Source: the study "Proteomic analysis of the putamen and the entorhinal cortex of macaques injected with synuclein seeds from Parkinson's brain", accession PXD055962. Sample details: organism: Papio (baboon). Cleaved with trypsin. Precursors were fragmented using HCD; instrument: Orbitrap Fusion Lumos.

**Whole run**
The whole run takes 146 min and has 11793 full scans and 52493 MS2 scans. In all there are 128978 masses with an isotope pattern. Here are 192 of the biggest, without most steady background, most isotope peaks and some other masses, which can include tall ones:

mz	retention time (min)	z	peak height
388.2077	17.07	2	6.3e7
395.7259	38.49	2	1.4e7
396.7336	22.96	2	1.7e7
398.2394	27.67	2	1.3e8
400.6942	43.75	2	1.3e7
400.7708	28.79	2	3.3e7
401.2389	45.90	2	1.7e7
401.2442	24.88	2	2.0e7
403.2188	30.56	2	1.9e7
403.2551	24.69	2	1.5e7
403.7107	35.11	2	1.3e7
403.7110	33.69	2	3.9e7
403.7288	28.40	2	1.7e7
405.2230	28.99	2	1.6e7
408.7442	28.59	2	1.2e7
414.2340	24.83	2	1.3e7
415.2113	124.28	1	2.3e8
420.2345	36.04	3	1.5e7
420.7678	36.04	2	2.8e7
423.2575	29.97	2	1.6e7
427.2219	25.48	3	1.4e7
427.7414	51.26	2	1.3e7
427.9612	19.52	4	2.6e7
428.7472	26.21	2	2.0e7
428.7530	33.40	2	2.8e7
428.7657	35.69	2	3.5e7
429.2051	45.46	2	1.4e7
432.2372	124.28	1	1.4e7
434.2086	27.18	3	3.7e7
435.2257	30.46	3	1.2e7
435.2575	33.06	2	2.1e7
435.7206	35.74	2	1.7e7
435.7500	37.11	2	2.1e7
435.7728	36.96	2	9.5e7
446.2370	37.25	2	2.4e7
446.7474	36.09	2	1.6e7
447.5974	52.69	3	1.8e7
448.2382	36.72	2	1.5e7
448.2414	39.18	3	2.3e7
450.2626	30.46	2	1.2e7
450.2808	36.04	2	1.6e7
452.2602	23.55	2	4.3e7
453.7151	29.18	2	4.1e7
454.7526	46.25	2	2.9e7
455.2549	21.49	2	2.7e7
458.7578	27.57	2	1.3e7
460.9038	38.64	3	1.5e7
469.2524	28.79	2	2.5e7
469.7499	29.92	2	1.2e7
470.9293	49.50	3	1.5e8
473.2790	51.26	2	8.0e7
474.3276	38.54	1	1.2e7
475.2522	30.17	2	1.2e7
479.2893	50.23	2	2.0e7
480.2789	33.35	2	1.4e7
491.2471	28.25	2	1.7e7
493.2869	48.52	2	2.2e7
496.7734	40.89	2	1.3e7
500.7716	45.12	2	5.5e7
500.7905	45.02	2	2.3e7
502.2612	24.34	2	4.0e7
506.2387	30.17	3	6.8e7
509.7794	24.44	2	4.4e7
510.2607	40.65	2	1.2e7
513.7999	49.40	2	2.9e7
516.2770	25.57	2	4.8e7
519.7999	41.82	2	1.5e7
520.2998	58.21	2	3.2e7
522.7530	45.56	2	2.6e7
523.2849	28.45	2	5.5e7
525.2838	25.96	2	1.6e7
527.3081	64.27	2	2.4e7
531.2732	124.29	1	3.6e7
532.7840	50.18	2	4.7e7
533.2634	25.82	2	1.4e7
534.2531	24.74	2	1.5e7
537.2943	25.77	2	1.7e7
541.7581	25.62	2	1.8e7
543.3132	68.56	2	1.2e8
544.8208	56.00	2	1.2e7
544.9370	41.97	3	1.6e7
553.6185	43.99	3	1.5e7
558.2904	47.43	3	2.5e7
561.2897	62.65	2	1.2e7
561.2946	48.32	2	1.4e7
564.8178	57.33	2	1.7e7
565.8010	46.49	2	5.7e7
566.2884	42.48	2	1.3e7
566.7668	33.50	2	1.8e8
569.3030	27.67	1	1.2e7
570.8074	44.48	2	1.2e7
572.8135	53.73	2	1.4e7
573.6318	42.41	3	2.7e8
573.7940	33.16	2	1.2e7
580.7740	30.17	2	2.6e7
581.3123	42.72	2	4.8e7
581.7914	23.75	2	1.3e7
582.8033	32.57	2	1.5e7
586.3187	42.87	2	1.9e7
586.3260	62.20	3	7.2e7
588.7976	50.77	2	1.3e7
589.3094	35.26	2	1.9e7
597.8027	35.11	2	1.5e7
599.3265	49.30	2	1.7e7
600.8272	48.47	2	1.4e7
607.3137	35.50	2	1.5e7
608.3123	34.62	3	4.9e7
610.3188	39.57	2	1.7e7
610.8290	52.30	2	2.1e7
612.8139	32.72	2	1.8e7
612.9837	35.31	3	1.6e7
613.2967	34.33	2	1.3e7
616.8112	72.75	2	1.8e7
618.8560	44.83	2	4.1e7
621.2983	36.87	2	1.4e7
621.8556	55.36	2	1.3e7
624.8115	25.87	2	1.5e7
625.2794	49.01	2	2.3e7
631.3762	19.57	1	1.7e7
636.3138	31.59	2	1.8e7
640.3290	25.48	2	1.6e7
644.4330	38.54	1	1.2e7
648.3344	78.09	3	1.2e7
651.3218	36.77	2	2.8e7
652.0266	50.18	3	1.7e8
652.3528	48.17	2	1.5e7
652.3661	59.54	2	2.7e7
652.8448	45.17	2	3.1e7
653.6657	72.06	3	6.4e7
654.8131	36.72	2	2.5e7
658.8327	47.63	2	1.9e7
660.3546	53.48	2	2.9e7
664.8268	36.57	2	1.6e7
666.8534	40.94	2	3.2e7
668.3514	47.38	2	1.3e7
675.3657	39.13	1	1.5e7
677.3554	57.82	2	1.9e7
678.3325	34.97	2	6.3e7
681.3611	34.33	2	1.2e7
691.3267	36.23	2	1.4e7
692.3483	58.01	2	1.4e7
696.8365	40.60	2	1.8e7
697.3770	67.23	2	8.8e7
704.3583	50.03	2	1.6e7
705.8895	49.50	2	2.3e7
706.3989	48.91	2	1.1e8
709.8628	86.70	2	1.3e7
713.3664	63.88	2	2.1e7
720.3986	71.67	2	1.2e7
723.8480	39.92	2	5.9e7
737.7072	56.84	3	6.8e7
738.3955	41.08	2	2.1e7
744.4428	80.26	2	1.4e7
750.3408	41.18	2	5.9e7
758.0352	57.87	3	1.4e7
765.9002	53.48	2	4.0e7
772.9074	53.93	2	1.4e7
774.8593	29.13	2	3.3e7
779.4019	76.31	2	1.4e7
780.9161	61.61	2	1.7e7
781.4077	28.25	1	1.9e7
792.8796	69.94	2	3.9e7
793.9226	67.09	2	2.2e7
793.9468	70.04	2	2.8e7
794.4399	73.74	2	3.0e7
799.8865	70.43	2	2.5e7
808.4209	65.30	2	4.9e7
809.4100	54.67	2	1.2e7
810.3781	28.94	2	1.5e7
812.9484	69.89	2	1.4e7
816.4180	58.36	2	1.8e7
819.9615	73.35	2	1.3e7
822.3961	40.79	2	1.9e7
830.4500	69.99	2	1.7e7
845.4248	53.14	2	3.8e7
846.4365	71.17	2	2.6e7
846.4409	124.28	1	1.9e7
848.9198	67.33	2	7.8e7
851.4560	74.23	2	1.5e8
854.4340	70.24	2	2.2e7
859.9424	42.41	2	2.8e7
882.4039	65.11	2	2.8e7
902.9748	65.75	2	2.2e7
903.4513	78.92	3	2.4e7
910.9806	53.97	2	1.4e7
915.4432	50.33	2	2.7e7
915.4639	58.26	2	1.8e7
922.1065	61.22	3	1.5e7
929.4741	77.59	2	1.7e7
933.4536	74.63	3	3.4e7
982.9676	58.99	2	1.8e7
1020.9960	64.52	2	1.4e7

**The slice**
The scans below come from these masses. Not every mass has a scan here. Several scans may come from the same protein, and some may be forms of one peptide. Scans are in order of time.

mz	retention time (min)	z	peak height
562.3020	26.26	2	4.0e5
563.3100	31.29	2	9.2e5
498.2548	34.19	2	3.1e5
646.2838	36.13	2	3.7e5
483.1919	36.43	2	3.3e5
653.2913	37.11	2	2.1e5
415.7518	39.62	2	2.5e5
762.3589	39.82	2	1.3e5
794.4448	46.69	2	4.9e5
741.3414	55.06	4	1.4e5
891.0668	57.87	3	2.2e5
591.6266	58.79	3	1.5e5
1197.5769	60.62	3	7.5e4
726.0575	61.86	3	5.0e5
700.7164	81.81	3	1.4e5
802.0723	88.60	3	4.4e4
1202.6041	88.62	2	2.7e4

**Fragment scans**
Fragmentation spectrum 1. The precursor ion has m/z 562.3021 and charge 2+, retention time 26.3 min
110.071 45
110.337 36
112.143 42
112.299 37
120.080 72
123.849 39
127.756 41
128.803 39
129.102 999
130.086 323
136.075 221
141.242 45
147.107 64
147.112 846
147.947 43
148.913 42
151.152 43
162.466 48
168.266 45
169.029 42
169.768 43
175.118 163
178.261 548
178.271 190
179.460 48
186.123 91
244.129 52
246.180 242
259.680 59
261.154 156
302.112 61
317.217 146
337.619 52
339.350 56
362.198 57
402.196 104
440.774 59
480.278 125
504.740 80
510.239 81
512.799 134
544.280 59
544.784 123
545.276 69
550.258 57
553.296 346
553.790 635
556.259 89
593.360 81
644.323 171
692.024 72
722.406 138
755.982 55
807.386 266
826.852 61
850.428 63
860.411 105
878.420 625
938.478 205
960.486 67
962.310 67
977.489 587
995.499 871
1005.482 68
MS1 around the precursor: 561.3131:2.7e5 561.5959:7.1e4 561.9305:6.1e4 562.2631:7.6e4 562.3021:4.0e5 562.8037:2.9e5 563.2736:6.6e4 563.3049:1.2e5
Assignments: y1 +K (147.11), y2 +V (246.18), y3 +A (317.22), y4 +Y (480.28), y5 +L (593.36), y6 +E (722.41), y8 +TD (938.48), y9 +G (995.50), b2 +KG (186.12), b4 +TD (402.20), b6 +EL (644.32), b7 +Y (807.39), b8 +A (878.42), b9 +V (977.49), y1-H2O (129.10), y1-NH3 (130.09), b8-H2O (860.41), a8 (850.43), precursor-H2O++ (553.30), precursor-NH3++ (553.79), imm Y (136.08)
Proposed peptide: KGTDELYAVK
Match probability: 0.99

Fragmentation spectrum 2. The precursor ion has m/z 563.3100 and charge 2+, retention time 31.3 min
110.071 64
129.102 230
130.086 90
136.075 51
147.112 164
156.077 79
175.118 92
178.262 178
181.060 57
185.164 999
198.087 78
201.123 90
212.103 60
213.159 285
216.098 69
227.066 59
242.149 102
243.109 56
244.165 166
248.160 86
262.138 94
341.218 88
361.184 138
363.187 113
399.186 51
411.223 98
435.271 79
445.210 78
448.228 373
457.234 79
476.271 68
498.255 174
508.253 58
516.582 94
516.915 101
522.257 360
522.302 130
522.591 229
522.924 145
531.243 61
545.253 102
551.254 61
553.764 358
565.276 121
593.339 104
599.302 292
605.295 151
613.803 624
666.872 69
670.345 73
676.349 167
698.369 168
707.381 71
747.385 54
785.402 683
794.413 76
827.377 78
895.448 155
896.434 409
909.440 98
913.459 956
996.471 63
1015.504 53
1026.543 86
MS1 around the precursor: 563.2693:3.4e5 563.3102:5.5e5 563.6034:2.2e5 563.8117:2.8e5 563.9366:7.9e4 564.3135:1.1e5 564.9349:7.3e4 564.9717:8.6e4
Assignments: y1 +K (147.11), y2 +T (248.16), y3 +Y (411.22), y4 +S (498.26), y5 +T (599.30), y6 +V (698.37), y7 +S (785.40), y8 +Q (913.46), y8++ (457.23), y9 +I (1026.54), b2 +VI (213.16), b3 +Q (341.22), y1-H2O (129.10), y1-NH3 (130.09), y8-H2O (895.45), y8-NH3 (896.43), y8-H2O++ (448.23), a2 (185.16), QS-H2O internal (198.09), VT internal (201.12), QS internal (216.10), IQ internal (242.15), imm Y (136.08)
Proposed peptide: VIQSVTSYTK
Match probability: 0.99

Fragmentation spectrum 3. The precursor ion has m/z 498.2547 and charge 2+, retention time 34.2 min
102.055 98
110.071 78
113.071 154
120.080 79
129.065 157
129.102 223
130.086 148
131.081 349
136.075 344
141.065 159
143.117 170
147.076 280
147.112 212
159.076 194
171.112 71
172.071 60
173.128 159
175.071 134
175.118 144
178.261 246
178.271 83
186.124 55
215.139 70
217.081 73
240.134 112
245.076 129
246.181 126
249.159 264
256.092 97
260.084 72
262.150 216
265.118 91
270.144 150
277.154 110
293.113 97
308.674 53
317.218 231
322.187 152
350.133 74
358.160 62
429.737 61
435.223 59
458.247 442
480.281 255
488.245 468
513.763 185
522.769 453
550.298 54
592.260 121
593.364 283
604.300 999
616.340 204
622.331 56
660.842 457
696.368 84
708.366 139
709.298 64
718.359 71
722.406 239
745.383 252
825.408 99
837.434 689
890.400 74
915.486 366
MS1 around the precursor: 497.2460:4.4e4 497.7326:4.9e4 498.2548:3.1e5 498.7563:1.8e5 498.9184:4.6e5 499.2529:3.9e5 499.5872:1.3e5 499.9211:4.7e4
Relative to scan 1, the neutral mass is about 128.09 Da lighter. The peaks in common include that scan's y1, y2, y3, y4, y5 and y6.
Assignments: y1 +K (147.11), y2 +V (246.18), y3 +A (317.22), y4 +Y (480.28), y5 +L (593.36), y6 +E (722.41), y7 +D (837.43), b2 +GT (159.08), y1-H2O (129.10), y1-NH3 (130.09), b2-H2O (141.07), b3-H2O (256.09), a2 (131.08), DEL internal (358.16), imm E (102.06), imm Y (136.08)
Proposed peptide: GTDELYAVK
Match probability: 0.99

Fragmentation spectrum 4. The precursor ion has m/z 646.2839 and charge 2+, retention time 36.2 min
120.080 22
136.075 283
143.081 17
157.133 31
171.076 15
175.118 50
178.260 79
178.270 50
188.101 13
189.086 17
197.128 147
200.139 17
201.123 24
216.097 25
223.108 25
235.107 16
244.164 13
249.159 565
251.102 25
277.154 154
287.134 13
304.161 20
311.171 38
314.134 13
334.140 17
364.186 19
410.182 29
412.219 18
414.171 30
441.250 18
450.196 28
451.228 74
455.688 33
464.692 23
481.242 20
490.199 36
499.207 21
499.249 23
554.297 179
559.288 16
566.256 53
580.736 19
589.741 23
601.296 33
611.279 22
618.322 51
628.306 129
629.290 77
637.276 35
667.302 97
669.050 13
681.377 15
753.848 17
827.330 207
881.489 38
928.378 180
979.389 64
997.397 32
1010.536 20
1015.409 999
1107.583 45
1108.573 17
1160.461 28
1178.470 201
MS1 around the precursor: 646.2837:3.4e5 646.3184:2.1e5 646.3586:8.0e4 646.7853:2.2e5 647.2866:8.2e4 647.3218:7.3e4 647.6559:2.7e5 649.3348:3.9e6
Assignments: y1 +R (175.12), y2 +E (304.16), y3 +F (451.23), y4 +D (566.26), y5 +T (667.30), y6 +C(+57.02) (827.33), y6++ (414.17), y7 +T (928.38), y7++ (464.69), y8 +S (1015.41), y9 +Y (1178.47), y9++ (589.74), b2 +IY (277.15), b3 +S (364.19), y2-NH3 (287.13), y7-H2O++ (455.69), y8-H2O (997.40), y8-H2O++ (499.21), y9-H2O (1160.46), y9-H2O++ (580.74), a2 (249.16), precursor-H2O++ (637.28), ST-H2O internal (171.08), ST internal (189.09), YS-CO internal (223.11), YS internal (251.10), imm F (120.08), imm Y (136.08)
Proposed peptide: IYSTC(+57.02)TDFER
Match probability: 0.99

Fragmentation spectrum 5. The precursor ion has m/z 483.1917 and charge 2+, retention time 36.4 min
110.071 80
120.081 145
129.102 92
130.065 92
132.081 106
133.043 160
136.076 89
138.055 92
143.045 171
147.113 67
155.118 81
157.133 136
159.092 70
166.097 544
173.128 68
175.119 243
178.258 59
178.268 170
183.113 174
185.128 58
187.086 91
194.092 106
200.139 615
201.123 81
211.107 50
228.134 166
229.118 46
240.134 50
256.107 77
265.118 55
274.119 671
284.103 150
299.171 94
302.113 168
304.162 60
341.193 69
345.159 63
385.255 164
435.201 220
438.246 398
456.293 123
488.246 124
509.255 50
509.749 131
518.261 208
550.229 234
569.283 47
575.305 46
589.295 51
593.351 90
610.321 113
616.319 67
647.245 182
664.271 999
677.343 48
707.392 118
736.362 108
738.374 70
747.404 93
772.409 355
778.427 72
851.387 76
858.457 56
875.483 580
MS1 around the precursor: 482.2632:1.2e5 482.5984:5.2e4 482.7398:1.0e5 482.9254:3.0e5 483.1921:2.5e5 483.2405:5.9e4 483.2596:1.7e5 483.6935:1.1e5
Assignments: y1 +R (175.12), y2 +E (304.16), y3 +M (435.20), y4 +D (550.23), y5 +N (664.27), b2 +DW (302.11), y5-NH3 (647.25), b2-H2O (284.10), a2 (274.12), imm W (159.09)
Proposed peptide: DWNDMER
Match probability: 0.99

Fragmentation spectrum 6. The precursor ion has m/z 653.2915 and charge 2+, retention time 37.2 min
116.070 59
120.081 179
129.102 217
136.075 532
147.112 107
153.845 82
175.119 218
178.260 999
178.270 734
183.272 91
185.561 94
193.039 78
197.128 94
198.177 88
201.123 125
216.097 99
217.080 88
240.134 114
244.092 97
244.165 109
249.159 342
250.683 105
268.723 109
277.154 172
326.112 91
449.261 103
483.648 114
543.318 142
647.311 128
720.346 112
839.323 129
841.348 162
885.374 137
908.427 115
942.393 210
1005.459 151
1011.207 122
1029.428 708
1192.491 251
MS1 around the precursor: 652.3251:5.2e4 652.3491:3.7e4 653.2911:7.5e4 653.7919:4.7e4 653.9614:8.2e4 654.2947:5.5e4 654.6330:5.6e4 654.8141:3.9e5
Assignments: y1 +R (175.12), y7 (942.39), y8 +S (1029.43), y9 +Y (1192.49), b2 +IY (277.15), a2 (249.16), imm F (120.08), imm Y (136.08)
Proposed peptide: IYSTC(+57.02)TDFE(+14.02)R
Match probability: 0.45
Competing matches: IYSTC(+57.02)TD(+14.02)FER 0.45
The peaks do not settle the modification site.

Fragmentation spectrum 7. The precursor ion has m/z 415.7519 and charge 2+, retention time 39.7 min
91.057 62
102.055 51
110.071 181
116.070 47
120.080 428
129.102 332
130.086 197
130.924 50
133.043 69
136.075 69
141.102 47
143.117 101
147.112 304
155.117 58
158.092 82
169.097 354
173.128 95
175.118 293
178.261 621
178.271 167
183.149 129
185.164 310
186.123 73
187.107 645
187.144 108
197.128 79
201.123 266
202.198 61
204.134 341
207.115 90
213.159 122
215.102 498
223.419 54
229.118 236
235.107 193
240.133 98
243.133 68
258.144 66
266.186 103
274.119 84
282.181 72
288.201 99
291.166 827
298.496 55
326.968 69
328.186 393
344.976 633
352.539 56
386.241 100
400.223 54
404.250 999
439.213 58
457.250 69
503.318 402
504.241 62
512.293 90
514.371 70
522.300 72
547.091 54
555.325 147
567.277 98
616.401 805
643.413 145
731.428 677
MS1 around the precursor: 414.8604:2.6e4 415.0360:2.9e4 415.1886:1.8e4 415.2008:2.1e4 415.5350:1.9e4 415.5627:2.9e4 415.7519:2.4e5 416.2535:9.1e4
Assignments: y1 +K (147.11), y2 +G (204.13), y3 +S (291.17), y4 +L (404.25), y5 +V (503.32), y6 +L (616.40), y7 +D (731.43), b2 +VD (215.10), b3 +L (328.19), y1-H2O (129.10), y1-NH3 (130.09), y2-H2O (186.12), y4-H2O (386.24), a2 (187.11), LS-CO internal (173.13), LV-CO internal (185.16), LS internal (201.12), LV internal (213.16), DL internal (229.12), LSG-H2O internal (240.13), LSG internal (258.14)
Proposed peptide: VDLVLSGK
Match probability: 0.99

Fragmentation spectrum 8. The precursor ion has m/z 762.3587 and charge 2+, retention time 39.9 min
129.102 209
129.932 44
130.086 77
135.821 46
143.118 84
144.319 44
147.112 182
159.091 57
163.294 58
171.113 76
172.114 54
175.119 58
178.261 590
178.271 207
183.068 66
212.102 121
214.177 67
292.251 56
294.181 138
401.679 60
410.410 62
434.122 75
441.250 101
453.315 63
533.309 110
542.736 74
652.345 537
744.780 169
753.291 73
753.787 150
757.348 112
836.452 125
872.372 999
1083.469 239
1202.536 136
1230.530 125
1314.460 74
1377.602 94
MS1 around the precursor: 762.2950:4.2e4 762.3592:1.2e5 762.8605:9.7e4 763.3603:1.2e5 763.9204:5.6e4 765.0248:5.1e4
Assignments: none
Proposed peptide: not identified

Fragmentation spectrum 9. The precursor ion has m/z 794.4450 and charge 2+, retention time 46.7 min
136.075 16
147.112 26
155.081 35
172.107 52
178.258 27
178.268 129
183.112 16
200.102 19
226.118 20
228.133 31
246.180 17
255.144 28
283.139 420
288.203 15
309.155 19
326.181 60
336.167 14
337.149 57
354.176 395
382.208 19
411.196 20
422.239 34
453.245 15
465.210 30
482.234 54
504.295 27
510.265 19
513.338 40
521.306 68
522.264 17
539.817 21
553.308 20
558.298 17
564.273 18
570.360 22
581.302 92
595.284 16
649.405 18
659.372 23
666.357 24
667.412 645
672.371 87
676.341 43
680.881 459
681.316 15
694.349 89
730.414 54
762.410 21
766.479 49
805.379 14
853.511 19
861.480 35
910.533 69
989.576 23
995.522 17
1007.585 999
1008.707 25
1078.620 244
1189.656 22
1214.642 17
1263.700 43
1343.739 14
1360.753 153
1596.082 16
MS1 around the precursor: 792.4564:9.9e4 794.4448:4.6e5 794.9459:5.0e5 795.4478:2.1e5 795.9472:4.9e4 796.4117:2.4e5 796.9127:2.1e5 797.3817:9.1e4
Assignments: y1 +K (147.11), y2 +V (246.18), y5 +PGL (513.34), y6 +G (570.36), y7 +P (667.41), y8 +V (766.48), y9 +S (853.51), y10 +G (910.53), y11 +P (1007.59), y11++ (504.30), y12 +A (1078.62), y12++ (539.82), y14 +GQ (1263.70), y15 +P (1360.75), y15++ (680.88), y16++ +V (730.41), b3 +GAV (228.13), b5 +PG (382.21), b6 +Q (510.27), b7 +A (581.30), y11-H2O (989.58), y13-NH3 (1189.66), y15-NH3 (1343.74), y15-NH3++ (672.37), b7-NH3 (564.27), b10-NH3 (805.38), a7 (553.31), PG internal (155.08), QA-CO internal (172.11), QA internal (200.10), APG internal (226.12), PGQ internal (283.14), PGPG internal (309.16), PGQA internal (354.18), PGPGL internal (422.24), PGPGLV internal (521.31)
Proposed peptide: GAVPGQAPGSVPGPGLVK
Match probability: 0.99

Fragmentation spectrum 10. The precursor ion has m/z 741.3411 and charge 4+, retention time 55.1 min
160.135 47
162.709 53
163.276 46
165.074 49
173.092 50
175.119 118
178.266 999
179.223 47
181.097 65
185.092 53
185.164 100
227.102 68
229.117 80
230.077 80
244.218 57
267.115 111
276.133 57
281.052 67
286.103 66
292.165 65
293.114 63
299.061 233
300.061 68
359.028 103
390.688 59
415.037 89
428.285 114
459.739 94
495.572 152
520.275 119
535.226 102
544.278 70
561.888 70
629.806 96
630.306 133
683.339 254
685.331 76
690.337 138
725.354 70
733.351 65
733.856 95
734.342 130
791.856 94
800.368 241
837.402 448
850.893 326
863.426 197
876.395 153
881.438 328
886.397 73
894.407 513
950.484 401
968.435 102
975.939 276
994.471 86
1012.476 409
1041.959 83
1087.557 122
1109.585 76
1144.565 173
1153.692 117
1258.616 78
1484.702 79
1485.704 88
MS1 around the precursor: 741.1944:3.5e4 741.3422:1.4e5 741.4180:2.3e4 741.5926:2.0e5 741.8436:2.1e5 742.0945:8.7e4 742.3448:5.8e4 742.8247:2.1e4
Assignments: y1 +R (175.12), y5 (690.34), y6 +F (837.40), y7 +I (950.48), y8++ +H (544.28), y9 +G (1144.57), y10 +N (1258.62), y10++ (629.81), y12 +PE (1484.70), y12+++ (495.57), y13++ +D (800.37), y14++ +T (850.89), y15++ +S (894.41), y16++ +Y (975.94), b2 +YK (292.17), b4 +VE (520.28), b5 +Y (683.34), b7 +PT (881.44), b8 +M (1012.48), y12-H2O++ (733.86), y12-NH3++ (734.34), y13-NH3++ (791.86), b7-H2O (863.43), b8-H2O (994.47), PE internal (227.10), VE internal (229.12), EY internal (293.11), PENGH internal (535.23), y10++ M+1 (630.31), y12 M+1 (1485.70)
Proposed peptide: YKVEYPTMYSTDPENGHIFNC(+57.02)IQR
Match probability: 0.99

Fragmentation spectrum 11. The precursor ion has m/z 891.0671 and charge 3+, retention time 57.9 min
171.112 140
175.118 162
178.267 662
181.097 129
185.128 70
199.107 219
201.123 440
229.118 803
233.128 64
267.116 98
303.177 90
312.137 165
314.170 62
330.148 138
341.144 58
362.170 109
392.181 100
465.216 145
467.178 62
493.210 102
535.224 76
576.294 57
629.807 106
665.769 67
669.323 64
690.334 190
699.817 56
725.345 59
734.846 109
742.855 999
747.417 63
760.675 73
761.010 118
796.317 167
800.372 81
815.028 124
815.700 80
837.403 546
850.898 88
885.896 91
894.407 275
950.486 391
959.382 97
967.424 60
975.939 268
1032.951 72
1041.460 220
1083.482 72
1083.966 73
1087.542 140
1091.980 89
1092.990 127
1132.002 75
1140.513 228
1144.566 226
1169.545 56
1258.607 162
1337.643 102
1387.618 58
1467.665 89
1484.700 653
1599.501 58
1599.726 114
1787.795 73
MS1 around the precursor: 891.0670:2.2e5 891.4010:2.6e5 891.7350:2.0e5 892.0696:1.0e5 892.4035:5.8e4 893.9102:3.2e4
Compared with scan 10, the neutral mass is about 291.16 Da lighter. The peaks in common include that scan's y9, y10, y10++, y12, y13++, y14++, y15++ and y16++. Moved by the same mass: scan 10's b4 to 229.12 (b2 here), b5 to 392.18 (b3 here).
Assignments: y1 +R (175.12), y2 +Q (303.18), y4 +C(+57.02)I (576.29), y5 +N (690.33), y6 +F (837.40), y7 +I (950.49), y8 +H (1087.54), y9 +G (1144.57), y10 +N (1258.61), y10++ (629.81), y12 +PE (1484.70), y12++ (742.86), y13 +D (1599.73), y13++ (800.37), y14++ +T (850.90), y15 +S (1787.80), y15++ (894.41), y16++ +Y (975.94), y17++ +M (1041.46), y18++ +T (1091.98), y19++ +P (1140.51), y19+++ (760.68), y20+++ +Y (815.03), b2 +VE (229.12), b3 +Y (392.18), y12-NH3 (1467.67), y15-NH3++ (885.90), y16-NH3++ (967.42), y17-NH3++ (1032.95), y19-NH3++ (1132.00), a2 (201.12), PT-CO internal (171.11), PT-H2O internal (181.10), PT internal (199.11), PTM-H2O internal (312.14), PTM internal (330.15), PEN internal (341.14), YPT internal (362.17), YSTD internal (467.18), YPTM internal (493.21), PENGH internal (535.22), y19+++ M+1 (761.01)
Proposed peptide: VEYPTMYSTDPENGHIFNC(+57.02)IQR
Match probability: 0.99

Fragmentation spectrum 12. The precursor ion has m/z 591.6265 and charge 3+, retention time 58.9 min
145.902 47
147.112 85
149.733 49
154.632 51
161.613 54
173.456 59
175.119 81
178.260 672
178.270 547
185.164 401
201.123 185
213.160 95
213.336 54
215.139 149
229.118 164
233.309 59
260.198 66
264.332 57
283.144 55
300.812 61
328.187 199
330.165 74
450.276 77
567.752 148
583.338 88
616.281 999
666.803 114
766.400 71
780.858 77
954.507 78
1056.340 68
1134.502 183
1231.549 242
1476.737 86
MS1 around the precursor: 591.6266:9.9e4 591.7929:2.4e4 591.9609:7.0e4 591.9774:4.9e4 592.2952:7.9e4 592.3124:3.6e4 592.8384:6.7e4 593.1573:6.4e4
Assignments: y1 +K (147.11), y8 (1134.50), y8++ (567.75), y9 +P (1231.55), y9++ (616.28), y10++ +T (666.80), y12++ +DL (780.86), b2 +VI (213.16), b3 +D (328.19), a2 (185.16), ID-CO internal (201.12), LT internal (215.14), ID internal (229.12), DLT internal (330.17)
Proposed peptide: VIDLTPPWE(+14.02)HYC(+57.02)TK
Match probability: 0.35

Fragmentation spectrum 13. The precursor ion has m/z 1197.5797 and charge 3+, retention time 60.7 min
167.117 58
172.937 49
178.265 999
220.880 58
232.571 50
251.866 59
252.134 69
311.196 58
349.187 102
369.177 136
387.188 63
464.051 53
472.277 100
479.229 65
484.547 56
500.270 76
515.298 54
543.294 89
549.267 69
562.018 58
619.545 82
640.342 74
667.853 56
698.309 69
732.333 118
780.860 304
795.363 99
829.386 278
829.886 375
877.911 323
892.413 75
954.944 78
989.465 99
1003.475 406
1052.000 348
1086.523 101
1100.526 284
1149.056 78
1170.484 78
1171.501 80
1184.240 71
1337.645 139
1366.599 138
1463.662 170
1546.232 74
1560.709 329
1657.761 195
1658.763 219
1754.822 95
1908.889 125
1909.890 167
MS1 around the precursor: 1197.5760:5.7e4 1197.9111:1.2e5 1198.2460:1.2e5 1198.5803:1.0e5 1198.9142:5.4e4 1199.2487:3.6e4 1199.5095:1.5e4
Assignments: y5 (549.27), y12 (1170.48), y14 +PV (1366.60), y15 +P (1463.66), y15++ (732.33), y16 +P (1560.71), y16++ (780.86), y17 +P (1657.76), y17++ (829.39), y18 +P (1754.82), y18++ (877.91), y20 +PG (1908.89), y20++ (954.94), y21++ +P (1003.48), y22++ +P (1052.00), y23++ +P (1100.53), y24++ +P (1149.06), y34++ (1546.23), b4 (387.19), b5 +L (500.27), b4-H2O (369.18), a5 (472.28), GPP internal (252.13), GPPP internal (349.19), PPPPPG internal (543.29), y17++ M+1 (829.89), y17 M+1 (1658.76), y20 M+1 (1909.89)
Proposed peptide: ELSGLPSGPSAGSGPPPPPPGPPPPPVSTSSGSDESASR
Match probability: 0.90

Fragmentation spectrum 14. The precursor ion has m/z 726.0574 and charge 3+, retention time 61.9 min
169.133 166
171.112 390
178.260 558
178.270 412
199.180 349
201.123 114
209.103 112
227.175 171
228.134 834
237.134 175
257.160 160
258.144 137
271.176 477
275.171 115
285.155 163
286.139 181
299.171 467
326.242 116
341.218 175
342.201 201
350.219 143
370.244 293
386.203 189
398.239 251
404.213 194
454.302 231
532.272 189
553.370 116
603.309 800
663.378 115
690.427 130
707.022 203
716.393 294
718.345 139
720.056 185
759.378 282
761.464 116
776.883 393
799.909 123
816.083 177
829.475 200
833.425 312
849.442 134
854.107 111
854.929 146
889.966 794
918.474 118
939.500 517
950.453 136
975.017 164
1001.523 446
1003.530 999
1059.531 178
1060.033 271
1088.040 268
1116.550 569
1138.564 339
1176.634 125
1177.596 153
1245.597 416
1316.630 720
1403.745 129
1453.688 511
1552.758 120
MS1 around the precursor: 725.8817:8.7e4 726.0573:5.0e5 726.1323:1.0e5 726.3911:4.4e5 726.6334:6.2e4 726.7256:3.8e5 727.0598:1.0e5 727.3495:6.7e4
Assignments: y2 +QK (275.17), y3 +E (404.21), y4 +Q (532.27), y5 +A (603.31), y6 +I (716.39), y7 +L (829.48), y9 +GD (1001.52), b2 +GL (171.11), b3 +G (228.13), b4 +A (299.17), b5 +V (398.24), y2-H2O (257.16), y2-NH3 (258.14), y3-H2O (386.20), y13-NH3++ (718.35), a4 (271.18), a5 (370.24), precursor-NH3+++ (720.06), GDL internal (286.14), VIL internal (326.24), LGAV internal (341.22), DLI internal (342.20), LVH internal (350.22)
Proposed peptide: GLGAVILVHAENGDLIAQEQK selected as M+1
Match probability: 0.90

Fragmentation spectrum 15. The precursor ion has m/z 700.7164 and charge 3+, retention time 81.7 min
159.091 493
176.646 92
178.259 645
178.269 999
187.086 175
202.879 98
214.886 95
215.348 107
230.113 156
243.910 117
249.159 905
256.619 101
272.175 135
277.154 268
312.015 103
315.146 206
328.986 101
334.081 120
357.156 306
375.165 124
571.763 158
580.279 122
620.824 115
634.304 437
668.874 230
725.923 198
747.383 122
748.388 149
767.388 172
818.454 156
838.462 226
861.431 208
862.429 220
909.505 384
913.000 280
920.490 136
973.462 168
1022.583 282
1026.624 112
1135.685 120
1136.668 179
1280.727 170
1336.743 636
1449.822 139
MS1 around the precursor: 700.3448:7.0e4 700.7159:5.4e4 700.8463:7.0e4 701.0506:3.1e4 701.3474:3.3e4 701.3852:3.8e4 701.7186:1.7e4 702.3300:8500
Assignments: y7 (838.46), y8 +A (909.51), y9 +L (1022.58), y13 (1336.74), y13++ (668.87), y14 +I (1449.82), y15++ +W (818.45), b2 +LY (277.15), a2 (249.16), STW-H2O internal (357.16), STW internal (375.17), imm W (159.09)
Proposed peptide: LYSTWIGGSILASLDTFKK
Match probability: 0.90

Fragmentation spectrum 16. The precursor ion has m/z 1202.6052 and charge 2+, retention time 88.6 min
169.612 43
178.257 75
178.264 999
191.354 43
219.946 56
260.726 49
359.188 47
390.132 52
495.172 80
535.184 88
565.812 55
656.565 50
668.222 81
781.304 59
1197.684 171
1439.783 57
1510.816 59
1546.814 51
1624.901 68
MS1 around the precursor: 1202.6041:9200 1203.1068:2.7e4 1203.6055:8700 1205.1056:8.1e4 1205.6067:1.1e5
Assignments: y12 (1197.68), y14 +NQ (1439.78), y15 +A (1510.82), b3 +(+42.01)-MES (390.13), b5 +YD (668.22), b6 +I (781.30), b4-H2O (535.18), ESYD internal (495.17)
Proposed peptide: (+42.01)-MESYDIIANQPVVIDNGSGVIK
Match probability: 0.90

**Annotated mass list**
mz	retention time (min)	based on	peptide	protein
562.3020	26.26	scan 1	KGTDELYAVK	PRKCB
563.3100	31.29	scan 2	VIQSVTSYTK	DNAJC6
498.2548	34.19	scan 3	GTDELYAVK	PRKCB
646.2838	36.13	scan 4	IYSTC(+57.02)TDFER	DNAJC6
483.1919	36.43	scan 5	DWNDMER	ACTR1A
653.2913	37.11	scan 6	IYSTC(+57.02)TDFE(+14.02)R (site uncertain)	DNAJC6
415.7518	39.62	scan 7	VDLVLSGK	GPRIN1
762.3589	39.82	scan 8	unknown	-
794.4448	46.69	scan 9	GAVPGQAPGSVPGPGLVK	DCTN1
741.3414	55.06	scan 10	YKVEYPTMYSTDPENGHIFNC(+57.02)IQR	Glutathione S-transferase 3, mitochondrial (A0A2I3M439)
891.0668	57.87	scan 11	VEYPTMYSTDPENGHIFNC(+57.02)IQR	Glutathione S-transferase 3, mitochondrial (A0A2I3M439)
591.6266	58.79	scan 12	VIDLTPPWE(+14.02)HYC(+57.02)TK (only a guess)	DNAJC6, if the peptide is right
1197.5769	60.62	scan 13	ELSGLPSGPSAGSGPPPPPPGPPPPPVSTSSGSDESASR	Adenylyl cyclase-associated protein (A0A2I3MDI7)
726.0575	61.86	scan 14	GLGAVILVHAENGDLIAQEQK selected as M+1	CRMP1
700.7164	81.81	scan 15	LYSTWIGGSILASLDTFKK	ACTR1A
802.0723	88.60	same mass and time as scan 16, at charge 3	(+42.01)-MESYDIIANQPVVIDNGSGVIK	a variant or close relative of ACTR1A
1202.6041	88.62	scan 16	(+42.01)-MESYDIIANQPVVIDNGSGVIK	a variant or close relative of ACTR1A

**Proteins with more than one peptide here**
- Scans 1 and 3: 2 peptides of Protein kinase C (PRKCB, A0A8I5MXX9, Papio anubis). These scans cover residues 362-371 of its 673 residues.
- Scans 2, 4 and 6: 2 peptides of Auxilin (DNAJC6, A0A2I3LYB6, Papio anubis). These scans cover residues 109-118 and 321-330 of its 970 residues. Scan 12 may belong here too.
- Scans 5, 15 and 16: 3 peptides of Actin related protein 1A (ACTR1A, A0A2I3LT44, Papio anubis) or of its close relatives.
- Scans 10 and 11: 2 peptides of Glutathione S-transferase 3, mitochondrial (A0A2I3M439, Papio anubis). These scans cover residues 168-191 of its 284 residues.